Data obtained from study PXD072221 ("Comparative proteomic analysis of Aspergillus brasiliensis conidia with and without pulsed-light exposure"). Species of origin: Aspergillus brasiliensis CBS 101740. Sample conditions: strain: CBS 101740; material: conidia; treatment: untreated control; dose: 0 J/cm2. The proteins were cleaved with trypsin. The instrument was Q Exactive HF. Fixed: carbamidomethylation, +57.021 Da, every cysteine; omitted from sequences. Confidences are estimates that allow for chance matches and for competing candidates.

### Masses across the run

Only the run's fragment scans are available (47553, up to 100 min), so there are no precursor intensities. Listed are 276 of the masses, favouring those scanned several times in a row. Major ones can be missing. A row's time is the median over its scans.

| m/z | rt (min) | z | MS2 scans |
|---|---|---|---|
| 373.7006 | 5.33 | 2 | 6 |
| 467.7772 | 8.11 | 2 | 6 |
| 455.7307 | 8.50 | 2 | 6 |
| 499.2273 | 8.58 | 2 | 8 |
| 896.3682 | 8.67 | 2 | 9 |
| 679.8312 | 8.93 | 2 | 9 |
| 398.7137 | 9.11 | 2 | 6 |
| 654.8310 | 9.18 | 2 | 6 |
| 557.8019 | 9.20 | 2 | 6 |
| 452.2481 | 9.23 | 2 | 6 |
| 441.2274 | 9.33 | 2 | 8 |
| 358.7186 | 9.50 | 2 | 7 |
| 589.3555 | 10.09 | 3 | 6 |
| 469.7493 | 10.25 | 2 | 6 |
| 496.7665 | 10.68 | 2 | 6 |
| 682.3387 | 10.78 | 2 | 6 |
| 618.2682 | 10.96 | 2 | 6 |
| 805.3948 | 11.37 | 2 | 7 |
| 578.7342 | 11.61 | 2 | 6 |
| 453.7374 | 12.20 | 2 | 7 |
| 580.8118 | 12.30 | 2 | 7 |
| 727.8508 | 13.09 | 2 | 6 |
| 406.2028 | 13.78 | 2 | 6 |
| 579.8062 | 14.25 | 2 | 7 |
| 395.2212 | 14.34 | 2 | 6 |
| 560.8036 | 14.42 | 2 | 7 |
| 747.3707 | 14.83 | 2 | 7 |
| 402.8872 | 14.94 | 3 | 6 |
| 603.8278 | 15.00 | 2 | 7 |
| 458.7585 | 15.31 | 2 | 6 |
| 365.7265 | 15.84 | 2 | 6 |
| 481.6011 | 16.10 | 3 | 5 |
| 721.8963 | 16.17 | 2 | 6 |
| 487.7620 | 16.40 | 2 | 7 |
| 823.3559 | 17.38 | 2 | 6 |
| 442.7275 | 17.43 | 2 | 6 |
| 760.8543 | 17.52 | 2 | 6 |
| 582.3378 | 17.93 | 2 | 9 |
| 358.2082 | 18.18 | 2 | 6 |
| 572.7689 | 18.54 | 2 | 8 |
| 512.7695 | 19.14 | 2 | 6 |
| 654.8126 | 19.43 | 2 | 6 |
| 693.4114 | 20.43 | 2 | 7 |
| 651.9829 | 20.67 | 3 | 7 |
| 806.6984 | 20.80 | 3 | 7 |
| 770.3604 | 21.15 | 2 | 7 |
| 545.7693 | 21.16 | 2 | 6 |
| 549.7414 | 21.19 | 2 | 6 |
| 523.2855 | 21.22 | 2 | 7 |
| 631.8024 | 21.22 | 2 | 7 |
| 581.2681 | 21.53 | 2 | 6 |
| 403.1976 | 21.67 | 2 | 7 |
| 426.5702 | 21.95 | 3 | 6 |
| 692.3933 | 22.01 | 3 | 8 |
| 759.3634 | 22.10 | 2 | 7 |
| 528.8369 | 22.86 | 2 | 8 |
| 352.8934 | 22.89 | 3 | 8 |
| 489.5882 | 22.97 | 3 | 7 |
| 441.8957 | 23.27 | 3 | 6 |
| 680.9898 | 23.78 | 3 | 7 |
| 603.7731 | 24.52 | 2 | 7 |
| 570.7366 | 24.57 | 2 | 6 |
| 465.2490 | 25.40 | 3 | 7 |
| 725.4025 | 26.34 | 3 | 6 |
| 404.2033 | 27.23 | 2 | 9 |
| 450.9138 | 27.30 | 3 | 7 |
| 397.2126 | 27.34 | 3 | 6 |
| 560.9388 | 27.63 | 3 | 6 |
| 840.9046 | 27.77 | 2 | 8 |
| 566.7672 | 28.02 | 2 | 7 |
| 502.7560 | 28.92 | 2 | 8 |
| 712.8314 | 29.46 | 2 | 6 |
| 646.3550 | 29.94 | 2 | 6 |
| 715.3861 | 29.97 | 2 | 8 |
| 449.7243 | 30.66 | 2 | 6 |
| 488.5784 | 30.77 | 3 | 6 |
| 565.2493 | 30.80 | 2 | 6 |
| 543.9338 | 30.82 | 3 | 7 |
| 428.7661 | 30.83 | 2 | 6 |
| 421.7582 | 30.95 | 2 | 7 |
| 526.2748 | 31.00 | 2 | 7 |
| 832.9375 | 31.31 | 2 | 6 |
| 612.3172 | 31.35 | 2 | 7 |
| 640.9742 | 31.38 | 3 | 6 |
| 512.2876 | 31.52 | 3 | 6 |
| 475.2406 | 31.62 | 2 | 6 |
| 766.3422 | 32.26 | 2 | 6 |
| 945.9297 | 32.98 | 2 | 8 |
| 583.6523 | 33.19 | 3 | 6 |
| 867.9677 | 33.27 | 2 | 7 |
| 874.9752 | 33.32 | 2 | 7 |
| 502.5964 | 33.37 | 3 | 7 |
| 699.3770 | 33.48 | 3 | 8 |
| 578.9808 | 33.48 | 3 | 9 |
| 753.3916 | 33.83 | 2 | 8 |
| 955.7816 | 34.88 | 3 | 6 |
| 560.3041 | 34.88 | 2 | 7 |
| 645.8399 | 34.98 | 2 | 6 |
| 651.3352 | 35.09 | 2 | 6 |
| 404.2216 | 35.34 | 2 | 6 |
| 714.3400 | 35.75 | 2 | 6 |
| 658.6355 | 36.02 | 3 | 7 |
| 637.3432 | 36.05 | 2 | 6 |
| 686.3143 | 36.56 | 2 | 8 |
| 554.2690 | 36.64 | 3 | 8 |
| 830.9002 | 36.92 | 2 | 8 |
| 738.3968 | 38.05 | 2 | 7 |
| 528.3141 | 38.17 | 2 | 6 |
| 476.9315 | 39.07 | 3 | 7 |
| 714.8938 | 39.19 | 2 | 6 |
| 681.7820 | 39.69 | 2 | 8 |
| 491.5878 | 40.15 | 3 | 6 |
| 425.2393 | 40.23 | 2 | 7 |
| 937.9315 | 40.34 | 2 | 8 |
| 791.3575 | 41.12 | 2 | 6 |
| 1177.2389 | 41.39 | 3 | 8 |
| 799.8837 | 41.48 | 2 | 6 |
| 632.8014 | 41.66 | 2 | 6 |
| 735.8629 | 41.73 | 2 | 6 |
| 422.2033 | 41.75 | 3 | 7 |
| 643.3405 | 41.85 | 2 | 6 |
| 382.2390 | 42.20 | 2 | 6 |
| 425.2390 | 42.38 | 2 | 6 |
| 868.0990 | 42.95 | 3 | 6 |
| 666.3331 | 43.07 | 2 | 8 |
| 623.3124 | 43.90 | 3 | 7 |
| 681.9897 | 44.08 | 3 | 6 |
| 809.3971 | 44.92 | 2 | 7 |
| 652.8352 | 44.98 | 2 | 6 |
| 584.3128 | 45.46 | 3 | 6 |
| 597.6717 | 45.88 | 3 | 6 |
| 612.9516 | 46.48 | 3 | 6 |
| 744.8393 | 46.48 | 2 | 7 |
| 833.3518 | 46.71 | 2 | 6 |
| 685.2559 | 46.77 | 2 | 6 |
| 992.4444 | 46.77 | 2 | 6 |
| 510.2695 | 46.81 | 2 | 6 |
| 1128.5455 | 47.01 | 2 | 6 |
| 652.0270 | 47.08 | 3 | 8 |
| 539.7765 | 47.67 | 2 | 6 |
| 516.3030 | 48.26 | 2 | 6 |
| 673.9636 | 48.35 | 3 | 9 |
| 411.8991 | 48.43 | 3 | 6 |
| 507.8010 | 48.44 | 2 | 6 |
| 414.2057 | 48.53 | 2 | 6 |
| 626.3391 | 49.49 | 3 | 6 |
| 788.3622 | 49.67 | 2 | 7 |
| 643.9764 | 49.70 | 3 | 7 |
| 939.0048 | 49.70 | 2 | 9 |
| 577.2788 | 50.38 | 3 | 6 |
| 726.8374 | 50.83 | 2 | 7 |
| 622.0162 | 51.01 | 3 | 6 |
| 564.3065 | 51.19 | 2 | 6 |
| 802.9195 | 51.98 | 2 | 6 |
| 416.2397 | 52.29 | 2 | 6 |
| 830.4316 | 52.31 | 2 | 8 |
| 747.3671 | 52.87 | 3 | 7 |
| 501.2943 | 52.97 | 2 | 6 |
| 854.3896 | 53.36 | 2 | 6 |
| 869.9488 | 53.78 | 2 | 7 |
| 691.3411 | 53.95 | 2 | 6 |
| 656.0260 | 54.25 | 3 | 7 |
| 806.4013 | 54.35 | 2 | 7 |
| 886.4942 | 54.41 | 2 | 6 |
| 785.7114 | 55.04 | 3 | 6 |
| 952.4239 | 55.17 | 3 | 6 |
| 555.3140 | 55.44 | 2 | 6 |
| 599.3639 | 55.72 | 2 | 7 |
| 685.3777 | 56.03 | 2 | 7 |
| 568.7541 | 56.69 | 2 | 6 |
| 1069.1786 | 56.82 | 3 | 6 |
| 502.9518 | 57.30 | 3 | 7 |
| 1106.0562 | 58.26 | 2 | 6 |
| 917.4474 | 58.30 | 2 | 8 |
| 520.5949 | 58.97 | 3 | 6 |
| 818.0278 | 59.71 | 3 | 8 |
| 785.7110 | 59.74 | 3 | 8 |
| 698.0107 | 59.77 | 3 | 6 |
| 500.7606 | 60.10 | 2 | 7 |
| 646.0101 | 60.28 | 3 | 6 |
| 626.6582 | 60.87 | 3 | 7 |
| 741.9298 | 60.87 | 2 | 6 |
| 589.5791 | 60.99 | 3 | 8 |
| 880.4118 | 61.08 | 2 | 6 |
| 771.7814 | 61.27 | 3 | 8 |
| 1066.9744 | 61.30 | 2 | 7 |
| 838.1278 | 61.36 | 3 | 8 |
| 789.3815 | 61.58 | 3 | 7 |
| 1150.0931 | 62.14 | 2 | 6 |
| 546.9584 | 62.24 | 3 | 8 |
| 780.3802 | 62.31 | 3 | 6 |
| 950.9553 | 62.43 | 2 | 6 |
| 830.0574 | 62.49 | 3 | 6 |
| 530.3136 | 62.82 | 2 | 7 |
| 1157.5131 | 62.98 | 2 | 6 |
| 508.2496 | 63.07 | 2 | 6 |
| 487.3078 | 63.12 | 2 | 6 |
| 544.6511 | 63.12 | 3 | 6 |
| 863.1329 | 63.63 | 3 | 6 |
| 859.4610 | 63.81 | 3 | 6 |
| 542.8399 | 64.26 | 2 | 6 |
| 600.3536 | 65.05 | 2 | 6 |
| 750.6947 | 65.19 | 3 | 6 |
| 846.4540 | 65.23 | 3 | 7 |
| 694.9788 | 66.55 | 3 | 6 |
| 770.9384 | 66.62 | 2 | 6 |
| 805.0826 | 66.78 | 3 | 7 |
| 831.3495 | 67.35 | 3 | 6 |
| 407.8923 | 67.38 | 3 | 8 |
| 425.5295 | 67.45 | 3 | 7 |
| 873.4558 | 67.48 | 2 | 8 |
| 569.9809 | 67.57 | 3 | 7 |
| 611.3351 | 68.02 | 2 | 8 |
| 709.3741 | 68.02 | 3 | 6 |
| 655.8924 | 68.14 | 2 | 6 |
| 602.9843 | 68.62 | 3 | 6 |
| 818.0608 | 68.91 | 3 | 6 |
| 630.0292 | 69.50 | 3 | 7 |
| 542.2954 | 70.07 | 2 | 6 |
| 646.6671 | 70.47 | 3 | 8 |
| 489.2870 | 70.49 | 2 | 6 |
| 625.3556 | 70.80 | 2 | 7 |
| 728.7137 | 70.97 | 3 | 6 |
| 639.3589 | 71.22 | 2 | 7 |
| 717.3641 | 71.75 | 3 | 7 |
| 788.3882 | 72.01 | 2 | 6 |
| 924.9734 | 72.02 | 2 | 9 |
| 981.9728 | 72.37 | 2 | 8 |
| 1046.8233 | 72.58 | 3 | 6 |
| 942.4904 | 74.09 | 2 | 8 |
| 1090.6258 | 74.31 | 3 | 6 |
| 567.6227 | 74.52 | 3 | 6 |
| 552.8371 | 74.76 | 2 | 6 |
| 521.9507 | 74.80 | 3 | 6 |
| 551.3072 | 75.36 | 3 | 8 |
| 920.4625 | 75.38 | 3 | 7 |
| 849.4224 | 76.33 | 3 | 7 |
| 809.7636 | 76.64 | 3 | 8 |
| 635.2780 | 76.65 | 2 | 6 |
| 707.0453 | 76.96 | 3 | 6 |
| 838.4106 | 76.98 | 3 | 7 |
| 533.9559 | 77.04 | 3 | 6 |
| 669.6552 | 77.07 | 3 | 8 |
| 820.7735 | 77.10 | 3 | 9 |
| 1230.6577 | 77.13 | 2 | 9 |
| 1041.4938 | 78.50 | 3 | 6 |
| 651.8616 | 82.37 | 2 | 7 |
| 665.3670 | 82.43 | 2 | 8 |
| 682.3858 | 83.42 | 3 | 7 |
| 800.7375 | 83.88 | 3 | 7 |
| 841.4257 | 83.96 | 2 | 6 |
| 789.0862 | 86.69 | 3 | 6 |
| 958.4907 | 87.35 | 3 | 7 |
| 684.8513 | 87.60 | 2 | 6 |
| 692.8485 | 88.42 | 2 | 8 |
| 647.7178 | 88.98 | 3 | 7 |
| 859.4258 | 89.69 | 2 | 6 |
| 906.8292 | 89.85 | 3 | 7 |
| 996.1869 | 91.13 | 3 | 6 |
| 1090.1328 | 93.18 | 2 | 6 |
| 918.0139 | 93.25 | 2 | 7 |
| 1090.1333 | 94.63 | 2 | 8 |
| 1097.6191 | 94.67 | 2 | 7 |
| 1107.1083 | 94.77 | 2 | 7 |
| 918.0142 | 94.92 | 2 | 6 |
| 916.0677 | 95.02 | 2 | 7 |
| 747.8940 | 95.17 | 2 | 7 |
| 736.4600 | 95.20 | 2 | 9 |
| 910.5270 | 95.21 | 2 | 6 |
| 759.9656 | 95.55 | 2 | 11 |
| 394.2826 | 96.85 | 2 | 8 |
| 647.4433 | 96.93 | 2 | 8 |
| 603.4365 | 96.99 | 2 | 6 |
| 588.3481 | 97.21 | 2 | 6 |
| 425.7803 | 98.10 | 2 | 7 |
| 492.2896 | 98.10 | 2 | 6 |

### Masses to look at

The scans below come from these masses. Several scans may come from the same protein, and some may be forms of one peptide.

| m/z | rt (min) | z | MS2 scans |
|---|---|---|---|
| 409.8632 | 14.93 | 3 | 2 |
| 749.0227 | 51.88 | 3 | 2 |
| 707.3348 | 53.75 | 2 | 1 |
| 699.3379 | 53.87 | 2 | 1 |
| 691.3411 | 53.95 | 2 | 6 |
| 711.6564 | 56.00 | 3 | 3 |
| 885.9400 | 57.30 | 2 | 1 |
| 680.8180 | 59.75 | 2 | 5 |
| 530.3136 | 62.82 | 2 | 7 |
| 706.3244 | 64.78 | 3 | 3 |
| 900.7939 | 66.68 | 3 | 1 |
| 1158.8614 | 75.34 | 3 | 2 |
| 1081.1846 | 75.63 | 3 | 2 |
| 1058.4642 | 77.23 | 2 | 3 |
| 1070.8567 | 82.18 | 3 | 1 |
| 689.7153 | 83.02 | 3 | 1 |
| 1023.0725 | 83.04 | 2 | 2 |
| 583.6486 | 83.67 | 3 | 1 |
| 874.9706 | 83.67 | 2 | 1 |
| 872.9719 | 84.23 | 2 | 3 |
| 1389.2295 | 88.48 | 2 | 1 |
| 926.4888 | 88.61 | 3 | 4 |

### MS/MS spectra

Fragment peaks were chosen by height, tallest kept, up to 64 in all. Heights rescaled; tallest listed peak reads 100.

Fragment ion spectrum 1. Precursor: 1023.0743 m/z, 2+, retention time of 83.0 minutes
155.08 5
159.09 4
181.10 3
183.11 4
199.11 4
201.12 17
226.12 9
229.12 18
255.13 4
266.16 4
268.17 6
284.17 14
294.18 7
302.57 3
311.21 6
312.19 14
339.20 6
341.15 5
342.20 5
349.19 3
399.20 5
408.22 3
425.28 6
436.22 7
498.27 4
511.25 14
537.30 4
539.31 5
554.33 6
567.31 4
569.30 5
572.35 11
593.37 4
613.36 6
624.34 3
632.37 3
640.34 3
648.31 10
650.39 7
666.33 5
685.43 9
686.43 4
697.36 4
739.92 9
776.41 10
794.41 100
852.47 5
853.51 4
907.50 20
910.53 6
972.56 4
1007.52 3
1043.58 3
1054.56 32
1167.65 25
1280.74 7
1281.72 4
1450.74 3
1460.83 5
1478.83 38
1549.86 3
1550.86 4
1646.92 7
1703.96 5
Best match: DILGPAPTLLFIPGAAVDHK (99%)
From: Cholesterol oxidase (ASPBRDRAFT_204420, A0A1L9URA2)
Assignments: {"794.41": "y8", "1478.83": "y14", "1054.56": "y10", "1167.65": "y11", "907.50": "y9", "229.12": "b2", "201.12": "a2", "312.19": "int PTL", "284.17": "y2", "511.25": "int PGAAVD", "572.35": "int PTLLF", "776.41": "y8-H2O", "739.92": "y14 2+", "685.43": "int PTLLFI", "226.12": "int GPA", "294.18": "int PTL-H2O", "1646.92": "y16", "1280.74": "y12", "268.17": "int LGP", "425.28": "int PTLL", "339.20": "int LGPA", "539.31": "a6", "1703.96": "y17", "342.20": "b3", "155.08": "int GP", "399.20": "y3", "852.47": "y17 2+", "569.30": "y5", "1460.83": "y14-H2O", "498.27": "y4", "1550.86": "y15 iso1", "697.36": "y7", "567.31": "b6", "266.16": "y2-H2O", "593.37": "int PAPTLL", "199.11": "int PT", "1549.86": "y15", "640.34": "y6", "181.10": "int PT-H2O"}

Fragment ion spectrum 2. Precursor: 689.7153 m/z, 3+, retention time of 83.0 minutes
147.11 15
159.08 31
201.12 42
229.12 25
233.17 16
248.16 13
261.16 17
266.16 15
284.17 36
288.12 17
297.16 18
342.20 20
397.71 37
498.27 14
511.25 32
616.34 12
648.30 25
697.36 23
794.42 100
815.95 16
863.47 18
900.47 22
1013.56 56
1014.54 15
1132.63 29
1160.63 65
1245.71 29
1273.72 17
Best match: no reliable match

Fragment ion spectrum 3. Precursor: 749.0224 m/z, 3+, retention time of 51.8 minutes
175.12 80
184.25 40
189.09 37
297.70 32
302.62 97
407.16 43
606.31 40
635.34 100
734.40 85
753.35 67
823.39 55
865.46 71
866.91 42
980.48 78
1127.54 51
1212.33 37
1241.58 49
Best match: QPDTANLTYNFDMVSTSGRK (90%)
From: Cholesterol oxidase (ASPBRDRAFT_204420, A0A1L9URA2)
Assignments: {"635.34": "y6", "734.40": "y7", "980.48": "y9", "865.46": "y8", "753.35": "y13 2+", "823.39": "b8-H2O", "1127.54": "y10", "1241.58": "y11", "866.91": "y15 2+", "189.09": "int ST"}

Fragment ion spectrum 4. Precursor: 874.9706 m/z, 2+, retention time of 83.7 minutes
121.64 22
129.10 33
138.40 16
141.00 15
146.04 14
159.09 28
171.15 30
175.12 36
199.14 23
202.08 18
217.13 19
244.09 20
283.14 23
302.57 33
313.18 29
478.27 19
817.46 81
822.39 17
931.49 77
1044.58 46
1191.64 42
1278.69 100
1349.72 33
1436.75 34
Best match: VVNSASFLNPLELW(kyn)R (85%)
From: Cholesterol oxidase (ASPBRDRAFT_204420, A0A1L9URA2)
Assignments: {"1278.69": "y10", "817.46": "y6", "931.49": "y7", "1044.58": "y8", "1191.64": "y9", "175.12": "y1", "1436.75": "y12", "1349.72": "y11", "171.15": "a2", "313.18": "b3", "159.09": "Imm-W", "199.14": "b2", "478.27": "y3", "202.08": "int NS"}

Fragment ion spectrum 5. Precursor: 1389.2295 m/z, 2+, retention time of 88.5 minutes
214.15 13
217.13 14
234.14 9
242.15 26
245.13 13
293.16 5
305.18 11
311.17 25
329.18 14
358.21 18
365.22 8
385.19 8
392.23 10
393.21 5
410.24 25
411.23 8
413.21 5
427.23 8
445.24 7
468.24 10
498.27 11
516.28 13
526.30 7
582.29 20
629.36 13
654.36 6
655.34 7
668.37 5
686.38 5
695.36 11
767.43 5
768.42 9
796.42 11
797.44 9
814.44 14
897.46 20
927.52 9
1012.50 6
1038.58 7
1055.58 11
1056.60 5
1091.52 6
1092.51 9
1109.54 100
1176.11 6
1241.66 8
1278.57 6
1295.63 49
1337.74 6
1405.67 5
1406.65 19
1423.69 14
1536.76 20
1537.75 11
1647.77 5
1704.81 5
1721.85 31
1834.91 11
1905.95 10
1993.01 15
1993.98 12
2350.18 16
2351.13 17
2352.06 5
Best match: QLSVPFLSALGQLQWPDTTLNYASK (99%)
From: Cholesterol oxidase (ASPBRDRAFT_204420, A0A1L9URA2)
Assignments: {"1109.54": "y10", "1295.63": "y11", "1721.85": "y15", "242.15": "b2", "311.17": "b3-H2O", "410.24": "b4-H2O", "1536.76": "y13", "582.29": "y5", "897.46": "y8", "1406.65": "y12-NH3", "358.21": "int PFL", "2350.18": "y21", "1993.01": "y18", "329.18": "b3", "217.13": "int PF-CO", "1423.69": "y12", "245.13": "int PF", "516.28": "int PFLSA", "629.36": "int PFLSAL", "214.15": "a2", "695.36": "y6", "1834.91": "y16", "305.18": "y3", "796.42": "y7", "468.24": "y4", "1905.95": "y17", "1092.51": "y10-NH3", "768.42": "b7-NH3", "234.14": "y2", "411.23": "b4-NH3", "427.23": "int GQLQ", "445.24": "int PFLS", "655.34": "b6-NH3", "1337.74": "b13-NH3", "1012.50": "y9", "654.36": "b6-H2O", "1091.52": "y10-H2O", "1647.77": "y14-NH3", "1405.67": "y12-H2O", "767.43": "b7-H2O", "1056.60": "b10", "1704.81": "y15-NH3"}

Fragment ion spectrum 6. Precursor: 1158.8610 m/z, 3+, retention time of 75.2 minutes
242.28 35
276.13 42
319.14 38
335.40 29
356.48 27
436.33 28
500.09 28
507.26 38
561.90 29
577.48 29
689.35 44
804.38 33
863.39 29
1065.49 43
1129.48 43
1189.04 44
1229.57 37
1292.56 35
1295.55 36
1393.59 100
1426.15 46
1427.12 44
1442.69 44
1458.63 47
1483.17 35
Best match: GNFQLFNYDSRQPDTANLTYNFDM(ox)VSTSGR (60%)
From: Cholesterol oxidase (ASPBRDRAFT_204420, A0A1L9URA2), if the peptide is right
Assignments: {"1393.59": "y12", "689.35": "b6-H2O", "1065.49": "y10-CH4SO", "1129.48": "y10", "319.14": "b3", "507.26": "y5", "1295.55": "b22-NH3 2+", "1292.56": "y11", "804.38": "y8-CH4SO"}

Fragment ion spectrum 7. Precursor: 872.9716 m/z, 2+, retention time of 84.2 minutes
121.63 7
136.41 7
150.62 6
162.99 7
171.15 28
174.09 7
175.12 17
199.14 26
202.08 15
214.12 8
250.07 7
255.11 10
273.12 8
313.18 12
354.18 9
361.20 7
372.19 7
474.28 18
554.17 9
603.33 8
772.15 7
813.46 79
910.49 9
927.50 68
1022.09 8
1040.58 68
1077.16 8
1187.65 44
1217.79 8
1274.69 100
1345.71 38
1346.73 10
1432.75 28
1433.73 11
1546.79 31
Against scan 4, this peptide measures about 4.00 Da lighter. Shared peaks include that scan's b2, b3 and y1. Moved by the same mass: scan 4's y3 to 474.28, y6 to 813.46, y7 to 927.50, y8 to 1040.58, y9 to 1187.65.
Best match: VVNSASFLNPLELWR (99%)
From: Cholesterol oxidase (ASPBRDRAFT_204420, A0A1L9URA2)
Assignments: {"1274.69": "y10", "813.46": "y6", "927.50": "y7", "1040.58": "y8", "1187.65": "y9", "1345.71": "y11", "1546.79": "y13", "171.15": "a2", "1432.75": "y12", "199.14": "b2", "474.28": "y3", "175.12": "y1", "202.08": "int NS", "313.18": "b3", "255.11": "int NSA-H2O", "910.49": "y7-NH3", "214.12": "int VN", "603.33": "y4", "273.12": "int NSA", "361.20": "y2", "372.19": "int VNSA", "174.09": "int NS-CO"}

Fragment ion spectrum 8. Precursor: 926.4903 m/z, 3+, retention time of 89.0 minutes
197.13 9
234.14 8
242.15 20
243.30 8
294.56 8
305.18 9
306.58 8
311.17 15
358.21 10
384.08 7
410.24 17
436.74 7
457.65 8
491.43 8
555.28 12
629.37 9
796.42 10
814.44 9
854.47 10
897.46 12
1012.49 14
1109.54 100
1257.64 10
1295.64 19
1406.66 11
The same neutral mass as scan 5, at another charge. Recurring here: scan 5's b2, y2, y3, y7, y8, y9, y10 and y11.
Best match: QLSVPFLSALGQLQWPDTTLNYASK (90%)
From: Cholesterol oxidase (ASPBRDRAFT_204420, A0A1L9URA2)
Assignments: {"1109.54": "y10", "242.15": "b2", "1295.64": "y11", "410.24": "b4-H2O", "311.17": "b3-H2O", "1012.49": "y9", "897.46": "y8", "555.28": "y10 2+", "1406.66": "y12-NH3", "796.42": "y7", "854.47": "b8-H2O", "358.21": "int PFL", "629.37": "int PFLSAL", "305.18": "y3", "197.13": "int VP", "234.14": "y2"}

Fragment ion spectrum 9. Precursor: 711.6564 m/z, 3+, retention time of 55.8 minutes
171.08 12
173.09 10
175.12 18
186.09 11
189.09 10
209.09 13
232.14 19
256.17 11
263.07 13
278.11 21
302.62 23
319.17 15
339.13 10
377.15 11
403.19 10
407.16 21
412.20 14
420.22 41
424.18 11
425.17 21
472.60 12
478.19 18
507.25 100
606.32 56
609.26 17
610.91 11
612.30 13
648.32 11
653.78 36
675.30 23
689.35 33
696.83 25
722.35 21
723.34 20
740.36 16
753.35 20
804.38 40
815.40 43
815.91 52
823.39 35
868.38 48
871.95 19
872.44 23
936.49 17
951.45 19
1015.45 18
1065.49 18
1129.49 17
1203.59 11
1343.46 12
Relative to scan 3, this peptide measures about 112.10 Da lighter. Shifted by that mass: scan 3's y8 to 753.35 (y7 here), y9 to 868.38 (y8 here), y10 to 1015.45 (y9 here), y11 to 1129.49 (y10 here).
Best match: QPDTANLTYNFDM(ox)VSTSGR (99%)
From: Cholesterol oxidase (ASPBRDRAFT_204420, A0A1L9URA2)
Assignments: {"507.25": "y5", "606.32": "y6", "868.38": "y8", "420.22": "y4", "804.38": "y8-CH4SO", "823.39": "b8-H2O", "689.35": "y7-CH4SO", "425.17": "b4-NH3", "278.11": "int YN", "722.35": "b7-H2O", "753.35": "y7", "723.34": "b7-NH3", "232.14": "y2", "951.45": "y9-CH4SO", "175.12": "y1", "1015.45": "y9", "1065.49": "y10-CH4SO", "609.26": "b6-H2O", "1129.49": "y10", "740.36": "b7", "319.17": "y3", "209.09": "b2-NH3", "263.07": "int DM(ox)", "612.30": "int PDTANL", "171.08": "int ST-H2O", "186.09": "int AN", "424.18": "b4-H2O", "377.15": "int NFD", "403.19": "y4-NH3", "173.09": "int TA", "189.09": "int ST"}

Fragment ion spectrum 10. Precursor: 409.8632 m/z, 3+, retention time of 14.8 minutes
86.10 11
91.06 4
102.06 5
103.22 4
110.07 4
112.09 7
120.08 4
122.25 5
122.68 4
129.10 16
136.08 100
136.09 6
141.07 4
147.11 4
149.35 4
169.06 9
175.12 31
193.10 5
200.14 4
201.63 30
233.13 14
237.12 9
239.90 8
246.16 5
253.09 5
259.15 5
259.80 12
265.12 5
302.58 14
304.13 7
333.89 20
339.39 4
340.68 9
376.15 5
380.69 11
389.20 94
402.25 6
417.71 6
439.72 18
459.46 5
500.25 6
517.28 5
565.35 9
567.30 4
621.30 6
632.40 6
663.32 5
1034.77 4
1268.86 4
Best match: EGYTPYDARR (99%)
From: Cholesterol oxidase (ASPBRDRAFT_204420, A0A1L9URA2)
Assignments: {"136.08": "Imm-Y", "389.20": "y6 2+", "175.12": "y1", "201.63": "y3 2+", "439.72": "y7 2+", "380.69": "y6-NH3 2+", "237.12": "int YT-CO", "340.68": "y5 2+", "169.06": "b2-H2O", "112.09": "Imm-R-NH3", "402.25": "y3", "500.25": "y4-NH3", "517.28": "y4", "259.15": "y4 2+", "663.32": "y5-NH3", "102.06": "a1", "265.12": "int YT"}

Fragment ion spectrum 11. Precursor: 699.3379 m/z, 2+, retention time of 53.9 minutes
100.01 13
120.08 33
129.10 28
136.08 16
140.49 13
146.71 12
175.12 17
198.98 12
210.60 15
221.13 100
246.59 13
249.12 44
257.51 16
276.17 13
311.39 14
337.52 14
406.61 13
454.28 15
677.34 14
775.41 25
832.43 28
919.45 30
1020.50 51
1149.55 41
Best match: TFETSGPSLW(ox)TR (70%); or TFETSGP(ox)SLWTR (5%)
From: Cholesterol oxidase (ASPBRDRAFT_204420, A0A1L9URA2), if the peptide is right
Assignments (first sequence): {"221.13": "a2", "1020.50": "y9", "249.12": "b2", "1149.55": "y10", "120.08": "Imm-F", "919.45": "y8", "832.43": "y7", "775.41": "y6", "175.12": "y1", "276.17": "y2"}

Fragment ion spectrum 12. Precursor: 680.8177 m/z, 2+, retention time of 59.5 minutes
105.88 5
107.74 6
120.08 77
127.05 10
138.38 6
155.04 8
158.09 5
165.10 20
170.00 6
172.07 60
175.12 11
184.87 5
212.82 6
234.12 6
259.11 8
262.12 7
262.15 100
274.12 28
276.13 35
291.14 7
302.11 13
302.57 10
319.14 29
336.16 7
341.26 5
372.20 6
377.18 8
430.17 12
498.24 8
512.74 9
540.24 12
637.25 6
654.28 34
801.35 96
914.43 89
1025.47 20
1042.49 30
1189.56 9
Best match: GNFQLFNYDSR (99%)
From: Cholesterol oxidase (ASPBRDRAFT_204420, A0A1L9URA2)
Assignments: {"262.15": "y2", "801.35": "y6", "914.43": "y7", "120.08": "Imm-F", "172.07": "b2", "276.13": "int FQ", "654.28": "y5", "1042.49": "y8", "319.14": "b3", "1025.47": "y8-NH3", "302.11": "b3-NH3", "540.24": "y4", "430.17": "b4-NH3", "175.12": "y1", "1189.56": "y9", "512.74": "y8-H2O 2+", "377.18": "y3", "155.04": "b2-NH3", "262.12": "int NF", "291.14": "a3", "637.25": "y5-NH3", "234.12": "int NF-CO", "158.09": "y1-NH3"}

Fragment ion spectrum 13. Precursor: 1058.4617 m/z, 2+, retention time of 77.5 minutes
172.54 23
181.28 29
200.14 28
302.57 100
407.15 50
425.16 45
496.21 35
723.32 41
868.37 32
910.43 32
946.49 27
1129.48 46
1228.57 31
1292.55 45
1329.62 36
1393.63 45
Against scan 9, the neutral mass is about 17.04 Da lighter. Shared peaks include scan 9's y8 and y10. Moved by the same mass: that scan's b7 to 723.32.
Best match: (pyro)-QPDTANLTYNFDM(ox)VSTSGR (90%)
From: Cholesterol oxidase (ASPBRDRAFT_204420, A0A1L9URA2)
Assignments: {"407.15": "b4-H2O", "1129.48": "y10", "1292.55": "y11", "1393.63": "y12", "425.16": "b4", "723.32": "b7", "496.21": "b5", "868.37": "y8"}

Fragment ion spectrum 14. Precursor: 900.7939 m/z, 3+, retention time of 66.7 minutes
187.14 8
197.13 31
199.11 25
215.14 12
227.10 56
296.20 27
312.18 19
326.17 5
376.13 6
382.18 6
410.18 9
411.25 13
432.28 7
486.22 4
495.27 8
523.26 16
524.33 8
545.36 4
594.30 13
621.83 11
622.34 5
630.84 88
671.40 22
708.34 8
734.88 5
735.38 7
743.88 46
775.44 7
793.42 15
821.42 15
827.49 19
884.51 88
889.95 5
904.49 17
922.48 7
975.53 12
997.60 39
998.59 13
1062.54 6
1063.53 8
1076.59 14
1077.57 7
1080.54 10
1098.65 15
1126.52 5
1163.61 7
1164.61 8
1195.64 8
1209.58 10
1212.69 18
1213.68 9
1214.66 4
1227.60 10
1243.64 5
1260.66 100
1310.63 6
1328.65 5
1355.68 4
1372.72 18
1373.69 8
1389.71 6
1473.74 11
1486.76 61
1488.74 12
Best match: GSQHLANLTGTFTCNTLGGVFLVHR (99%)
From: Cholesterol oxidase (ASPBRDRAFT_204420, A0A1L9URA2)
Assignments: {"884.51": "y8", "997.60": "y9", "671.40": "y5", "827.49": "y7", "312.18": "y2", "1372.72": "y12", "1212.69": "y11", "523.26": "b5", "1098.65": "y10", "821.42": "b8", "411.25": "y3", "594.30": "b6", "1473.74": "y13", "1080.54": "b11", "1209.58": "b12-H2O", "1227.60": "b12", "410.18": "b4", "1063.53": "b11-NH3", "495.27": "a5", "1195.64": "y11-NH3", "524.33": "y4", "708.34": "b7", "922.48": "b9", "382.18": "a4", "1062.54": "b11-H2O", "1310.63": "b13-H2O", "376.13": "int TCN", "889.95": "y16 2+", "1328.65": "b13", "1355.68": "y12-NH3"}
Looks chimeric with: LTVPEPSTAETELATLK, charge 2, m/z 900.49; its peaks: b2 215.14, y4 432.28, y5 545.36, y8 904.49, y9 975.53, y11 1163.61, y12 1260.66, y13 1389.71, y14 1486.76

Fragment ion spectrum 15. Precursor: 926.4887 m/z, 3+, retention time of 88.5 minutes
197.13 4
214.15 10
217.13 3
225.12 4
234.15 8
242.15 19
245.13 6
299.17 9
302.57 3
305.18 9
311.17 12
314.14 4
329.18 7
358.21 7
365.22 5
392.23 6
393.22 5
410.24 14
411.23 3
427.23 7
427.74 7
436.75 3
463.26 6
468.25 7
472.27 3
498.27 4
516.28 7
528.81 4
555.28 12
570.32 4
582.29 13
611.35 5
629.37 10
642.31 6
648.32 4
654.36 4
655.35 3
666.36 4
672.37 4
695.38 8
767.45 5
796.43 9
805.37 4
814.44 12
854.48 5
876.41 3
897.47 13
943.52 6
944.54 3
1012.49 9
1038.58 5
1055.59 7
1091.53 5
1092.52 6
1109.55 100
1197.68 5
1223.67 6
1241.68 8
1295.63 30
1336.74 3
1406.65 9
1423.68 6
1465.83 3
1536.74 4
The same neutral mass as scan 5, in a different charge state and at about the same time. Shared peaks include that scan's y5, y6, y7, y8, y9, y10, y11 and y12.
Best match: QLSVPFLSALGQLQWPDTTLNYASK (99%)
From: Cholesterol oxidase (ASPBRDRAFT_204420, A0A1L9URA2)
Assignments: {"1109.55": "y10", "1295.63": "y11", "242.15": "b2", "410.24": "b4-H2O", "582.29": "y5", "897.47": "y8", "555.28": "y10 2+", "311.17": "b3-H2O", "629.37": "int PFLSAL", "214.15": "a2", "305.18": "y3", "1012.49": "y9", "796.43": "y7", "1406.65": "y12-NH3", "299.17": "int LGQ", "1241.68": "b12", "234.15": "y2", "695.38": "y6", "329.18": "b3", "468.25": "y4", "427.23": "int GQLQ", "516.28": "int PFLSA", "358.21": "int PFL", "1423.68": "y12", "1092.52": "y10-NH3", "1223.67": "b12-H2O", "642.31": "int PDTTLN", "245.13": "int PF", "943.52": "b9", "767.45": "b7-H2O", "1038.58": "b10-H2O", "1091.53": "y10-H2O", "854.48": "b8-H2O", "225.12": "b2-NH3", "654.36": "b6-H2O", "648.32": "y11 2+", "314.14": "int PDT", "197.13": "int VP", "672.37": "b6", "1336.74": "b13-H2O", "217.13": "int PF-CO", "411.23": "b4-NH3", "655.35": "b6-NH3"}

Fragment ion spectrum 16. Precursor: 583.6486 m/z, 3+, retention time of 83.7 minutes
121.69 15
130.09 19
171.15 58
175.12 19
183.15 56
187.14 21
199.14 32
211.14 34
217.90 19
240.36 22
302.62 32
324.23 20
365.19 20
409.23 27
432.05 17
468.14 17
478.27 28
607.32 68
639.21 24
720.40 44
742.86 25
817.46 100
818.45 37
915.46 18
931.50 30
The same neutral mass as scan 4, in a different charge state and at about the same time. Recurring here: scan 4's b2, y1, y3, y6 and y7.
Best match: VVNSASFLNPLELW(kyn)R (90%)
From: Cholesterol oxidase (ASPBRDRAFT_204420, A0A1L9URA2)
Assignments: {"817.46": "y6", "607.32": "y4", "171.15": "a2", "183.15": "int PL-CO", "720.40": "y5", "818.45": "b8", "211.14": "int PL", "199.14": "b2", "931.50": "y7", "478.27": "y3", "409.23": "y6 2+", "365.19": "y2", "175.12": "y1", "915.46": "b9-NH3"}

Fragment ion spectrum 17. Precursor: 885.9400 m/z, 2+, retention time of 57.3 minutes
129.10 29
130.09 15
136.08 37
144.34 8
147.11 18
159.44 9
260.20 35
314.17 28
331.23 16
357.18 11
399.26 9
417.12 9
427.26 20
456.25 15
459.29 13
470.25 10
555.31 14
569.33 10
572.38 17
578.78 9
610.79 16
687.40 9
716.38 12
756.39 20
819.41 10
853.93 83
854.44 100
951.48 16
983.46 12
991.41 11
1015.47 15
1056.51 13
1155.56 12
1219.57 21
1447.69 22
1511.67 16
Best match: GM(ox)LRIEPSDFGYELK (90%)
From: Cholesterol oxidase (ASPBRDRAFT_204420, A0A1L9URA2)
Assignments: {"854.44": "precursor-CH4SO 2+ iso1", "853.93": "precursor-CH4SO 2+", "136.08": "Imm-Y", "260.20": "y2", "129.10": "y1-H2O", "1219.57": "b11", "756.39": "y6", "147.11": "y1", "1511.67": "b13", "456.25": "b4-H2O", "130.09": "y1-NH3", "1015.47": "b9", "716.38": "b6", "569.33": "b5-H2O"}

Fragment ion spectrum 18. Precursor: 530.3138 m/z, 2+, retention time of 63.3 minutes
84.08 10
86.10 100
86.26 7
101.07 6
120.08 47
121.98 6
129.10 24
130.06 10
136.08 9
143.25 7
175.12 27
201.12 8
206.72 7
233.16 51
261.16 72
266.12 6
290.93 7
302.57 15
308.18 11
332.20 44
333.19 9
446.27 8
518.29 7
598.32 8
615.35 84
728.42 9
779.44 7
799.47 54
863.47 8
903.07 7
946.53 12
Best match: IFALPTIER (99%)
From: Cholesterol oxidase (ASPBRDRAFT_204420, A0A1L9URA2)
Assignments: {"86.10": "Imm-L/I", "615.35": "y5", "261.16": "b2", "799.47": "y7", "233.16": "a2", "120.08": "Imm-F", "332.20": "b3", "175.12": "y1", "946.53": "y8", "308.18": "y5 2+", "598.32": "y5-NH3"}

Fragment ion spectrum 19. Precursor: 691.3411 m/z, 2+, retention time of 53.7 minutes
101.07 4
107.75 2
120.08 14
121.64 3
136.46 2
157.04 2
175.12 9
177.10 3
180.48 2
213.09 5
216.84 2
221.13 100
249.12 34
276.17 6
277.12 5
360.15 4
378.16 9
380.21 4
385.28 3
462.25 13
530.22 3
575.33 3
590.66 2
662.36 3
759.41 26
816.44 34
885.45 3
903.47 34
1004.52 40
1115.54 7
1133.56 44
Best match: TFETSGPSLWTR (99%)
From: Cholesterol oxidase (ASPBRDRAFT_204420, A0A1L9URA2)
Assignments: {"221.13": "a2", "1133.56": "y10", "1004.52": "y9", "903.47": "y8", "816.44": "y7", "249.12": "b2", "759.41": "y6", "120.08": "Imm-F", "462.25": "y3", "378.16": "b3", "175.12": "y1", "1115.54": "y10-H2O", "276.17": "y2", "277.12": "int FE", "380.21": "y6 2+", "360.15": "b3-H2O", "662.36": "y5", "575.33": "y4", "885.45": "y8-H2O"}

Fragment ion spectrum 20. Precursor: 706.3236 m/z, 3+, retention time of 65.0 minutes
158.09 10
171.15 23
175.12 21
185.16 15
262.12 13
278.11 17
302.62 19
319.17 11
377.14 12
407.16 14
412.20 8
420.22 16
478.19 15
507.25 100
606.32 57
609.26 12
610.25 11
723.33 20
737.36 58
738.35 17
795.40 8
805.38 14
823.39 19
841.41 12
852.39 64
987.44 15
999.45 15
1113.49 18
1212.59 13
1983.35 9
Relative to scan 9, the neutral mass is about 16.00 Da lighter. Recurring here: that scan's y1, y3, y4, y5 and y6. Shifted by that mass: that scan's y7 to 737.36, y8 to 852.39, y9 to 999.45, y10 to 1113.49.
Best match: QPDTANLTYNFDMVSTSGR (99%)
From: Cholesterol oxidase (ASPBRDRAFT_204420, A0A1L9URA2)
Assignments: {"507.25": "y5", "852.39": "y8", "737.36": "y7", "606.32": "y6", "175.12": "y1", "723.33": "b7-NH3", "823.39": "b8-H2O", "1113.49": "y10", "278.11": "int YN", "420.22": "y4", "999.45": "y9", "987.44": "b9-NH3", "262.12": "int NF", "841.41": "b8", "377.14": "int NFD", "609.26": "b6-H2O", "319.17": "y3", "610.25": "b6-NH3", "158.09": "y1-NH3"}

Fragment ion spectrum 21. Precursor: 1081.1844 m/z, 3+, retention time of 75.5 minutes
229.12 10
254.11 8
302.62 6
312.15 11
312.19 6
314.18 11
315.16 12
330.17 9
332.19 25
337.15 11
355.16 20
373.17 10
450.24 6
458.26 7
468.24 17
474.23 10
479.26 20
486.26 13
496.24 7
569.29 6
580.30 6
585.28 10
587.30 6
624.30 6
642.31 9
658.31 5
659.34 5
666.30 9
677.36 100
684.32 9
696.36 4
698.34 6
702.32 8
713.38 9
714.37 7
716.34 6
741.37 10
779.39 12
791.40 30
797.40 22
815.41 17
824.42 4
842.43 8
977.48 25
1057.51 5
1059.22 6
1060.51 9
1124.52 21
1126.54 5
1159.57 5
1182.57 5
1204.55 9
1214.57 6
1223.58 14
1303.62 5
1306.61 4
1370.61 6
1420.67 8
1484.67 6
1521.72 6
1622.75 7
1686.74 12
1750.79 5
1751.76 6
Best match: EVTPSSTIPLTASDGVTTNM(ox)VM(ox)WNPTFQGK (99%)
From: Cholesterol oxidase (ASPBRDRAFT_204420, A0A1L9URA2)
Assignments: {"677.36": "y6", "791.40": "y7", "332.19": "y3", "977.48": "y8", "797.40": "b8-H2O", "1124.52": "y9", "479.26": "y4", "815.41": "b8", "1223.58": "y10", "486.26": "int PSSTI", "315.16": "y3-NH3", "1686.74": "y14", "314.18": "y3-H2O", "312.15": "b3-H2O", "373.17": "int TPSS", "474.23": "int PTFQ", "585.28": "int PLTASD", "229.12": "b2", "1060.51": "y9-CH4SO", "684.32": "b7-H2O", "330.17": "b3", "1420.67": "y12-CH4SO", "702.32": "b7", "496.24": "b5-H2O", "1484.67": "y12", "580.30": "y5", "312.19": "int TIP", "1370.61": "y11", "659.34": "y6-H2O"}

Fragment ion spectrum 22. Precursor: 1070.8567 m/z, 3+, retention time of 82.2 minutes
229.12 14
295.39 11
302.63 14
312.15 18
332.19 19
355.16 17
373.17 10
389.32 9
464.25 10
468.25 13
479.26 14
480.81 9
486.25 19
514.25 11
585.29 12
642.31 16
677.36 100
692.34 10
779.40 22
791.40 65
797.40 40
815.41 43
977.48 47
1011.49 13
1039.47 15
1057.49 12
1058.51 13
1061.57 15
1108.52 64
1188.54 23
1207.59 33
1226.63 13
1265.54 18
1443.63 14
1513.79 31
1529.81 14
Best match: EVTPSSTIPLTASDGVTTNMVMWNPTFQGK selected as M+1 (85%)
From: Cholesterol oxidase (ASPBRDRAFT_204420, A0A1L9URA2)
Assignments: {"677.36": "y6", "791.40": "y7", "1108.52": "y9", "977.48": "y8", "815.41": "b8", "797.40": "b8-H2O", "1207.59": "y10", "332.19": "y3", "486.25": "a5", "312.15": "b3-H2O", "479.26": "y4", "229.12": "b2", "514.25": "b5", "373.17": "int TPSS"}

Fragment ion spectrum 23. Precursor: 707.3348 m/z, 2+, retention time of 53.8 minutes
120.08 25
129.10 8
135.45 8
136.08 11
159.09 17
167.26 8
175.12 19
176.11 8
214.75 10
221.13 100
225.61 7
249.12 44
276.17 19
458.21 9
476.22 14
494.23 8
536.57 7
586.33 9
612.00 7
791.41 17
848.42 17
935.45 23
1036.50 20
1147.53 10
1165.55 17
Against scan 19, the neutral mass is about 31.99 Da heavier. Recurring here: that scan's b2, y1 and y2. Shifted by that mass: scan 19's y3 to 494.23, y6 to 791.41, y7 to 848.42, y8 to 935.45, y9 to 1036.50.
Best match: TFETSGPSLW(diox)TR (90%)
From: Cholesterol oxidase (ASPBRDRAFT_204420, A0A1L9URA2)
Assignments: {"221.13": "a2", "249.12": "b2", "120.08": "Imm-F", "935.45": "y8", "1036.50": "y9", "175.12": "y1", "276.17": "y2", "848.42": "y7", "791.41": "y6", "159.09": "Imm-W", "1165.55": "y10", "476.22": "y3-H2O", "1147.53": "y10-H2O", "494.23": "y3"}

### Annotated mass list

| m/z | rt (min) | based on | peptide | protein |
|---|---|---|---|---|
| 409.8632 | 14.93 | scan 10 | EGYTPYDARR | Cholesterol oxidase (A0A1L9URA2) |
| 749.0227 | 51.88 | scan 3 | QPDTANLTYNFDMVSTSGRK | Cholesterol oxidase (A0A1L9URA2) |
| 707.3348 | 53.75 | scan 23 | TFETSGPSLW(diox)TR | Cholesterol oxidase (A0A1L9URA2) |
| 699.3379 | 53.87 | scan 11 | TFETSGPSLW(ox)TR (uncertain) | Cholesterol oxidase (A0A1L9URA2), if the peptide is right |
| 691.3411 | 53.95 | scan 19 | TFETSGPSLWTR | Cholesterol oxidase (A0A1L9URA2) |
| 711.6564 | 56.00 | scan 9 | QPDTANLTYNFDM(ox)VSTSGR | Cholesterol oxidase (A0A1L9URA2) |
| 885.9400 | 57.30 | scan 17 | GM(ox)LRIEPSDFGYELK | Cholesterol oxidase (A0A1L9URA2) |
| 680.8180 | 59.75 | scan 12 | GNFQLFNYDSR | Cholesterol oxidase (A0A1L9URA2) |
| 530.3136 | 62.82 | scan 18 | IFALPTIER | Cholesterol oxidase (A0A1L9URA2) |
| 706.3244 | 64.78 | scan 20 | QPDTANLTYNFDMVSTSGR | Cholesterol oxidase (A0A1L9URA2) |
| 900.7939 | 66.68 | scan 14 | GSQHLANLTGTFTCNTLGGVFLVHR | Cholesterol oxidase (A0A1L9URA2) |
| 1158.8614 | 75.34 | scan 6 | GNFQLFNYDSRQPDTANLTYNFDM(ox)VSTSGR (uncertain) | Cholesterol oxidase (A0A1L9URA2), if the peptide is right |
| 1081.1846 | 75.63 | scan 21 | EVTPSSTIPLTASDGVTTNM(ox)VM(ox)WNPTFQGK | Cholesterol oxidase (A0A1L9URA2) |
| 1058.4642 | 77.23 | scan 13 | (pyro)-QPDTANLTYNFDM(ox)VSTSGR | Cholesterol oxidase (A0A1L9URA2) |
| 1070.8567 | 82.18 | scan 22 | EVTPSSTIPLTASDGVTTNMVMWNPTFQGK selected as M+1 | Cholesterol oxidase (A0A1L9URA2) |
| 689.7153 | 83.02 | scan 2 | not assigned | - |
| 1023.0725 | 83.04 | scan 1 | DILGPAPTLLFIPGAAVDHK | Cholesterol oxidase (A0A1L9URA2) |
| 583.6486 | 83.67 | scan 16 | VVNSASFLNPLELW(kyn)R | Cholesterol oxidase (A0A1L9URA2) |
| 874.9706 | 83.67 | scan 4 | VVNSASFLNPLELW(kyn)R | Cholesterol oxidase (A0A1L9URA2) |
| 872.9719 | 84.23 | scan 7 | VVNSASFLNPLELWR | Cholesterol oxidase (A0A1L9URA2) |
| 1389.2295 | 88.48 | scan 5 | QLSVPFLSALGQLQWPDTTLNYASK | Cholesterol oxidase (A0A1L9URA2) |
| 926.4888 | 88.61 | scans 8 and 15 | QLSVPFLSALGQLQWPDTTLNYASK | Cholesterol oxidase (A0A1L9URA2) |

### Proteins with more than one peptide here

- Scans 1, 3, 4, 5, 7, 8, 9, 10, 12, 13, 14, 15, 16, 17, 18, 19, 20, 21, 22 and 23: 12 peptides of Cholesterol oxidase (ASPBRDRAFT_204420, A0A1L9URA2). These scans cover residues 770-825, 833-847, 867-893, 907-990 and 1018-1027 of its 1305 residues. Scans 6 and 11 may belong here too.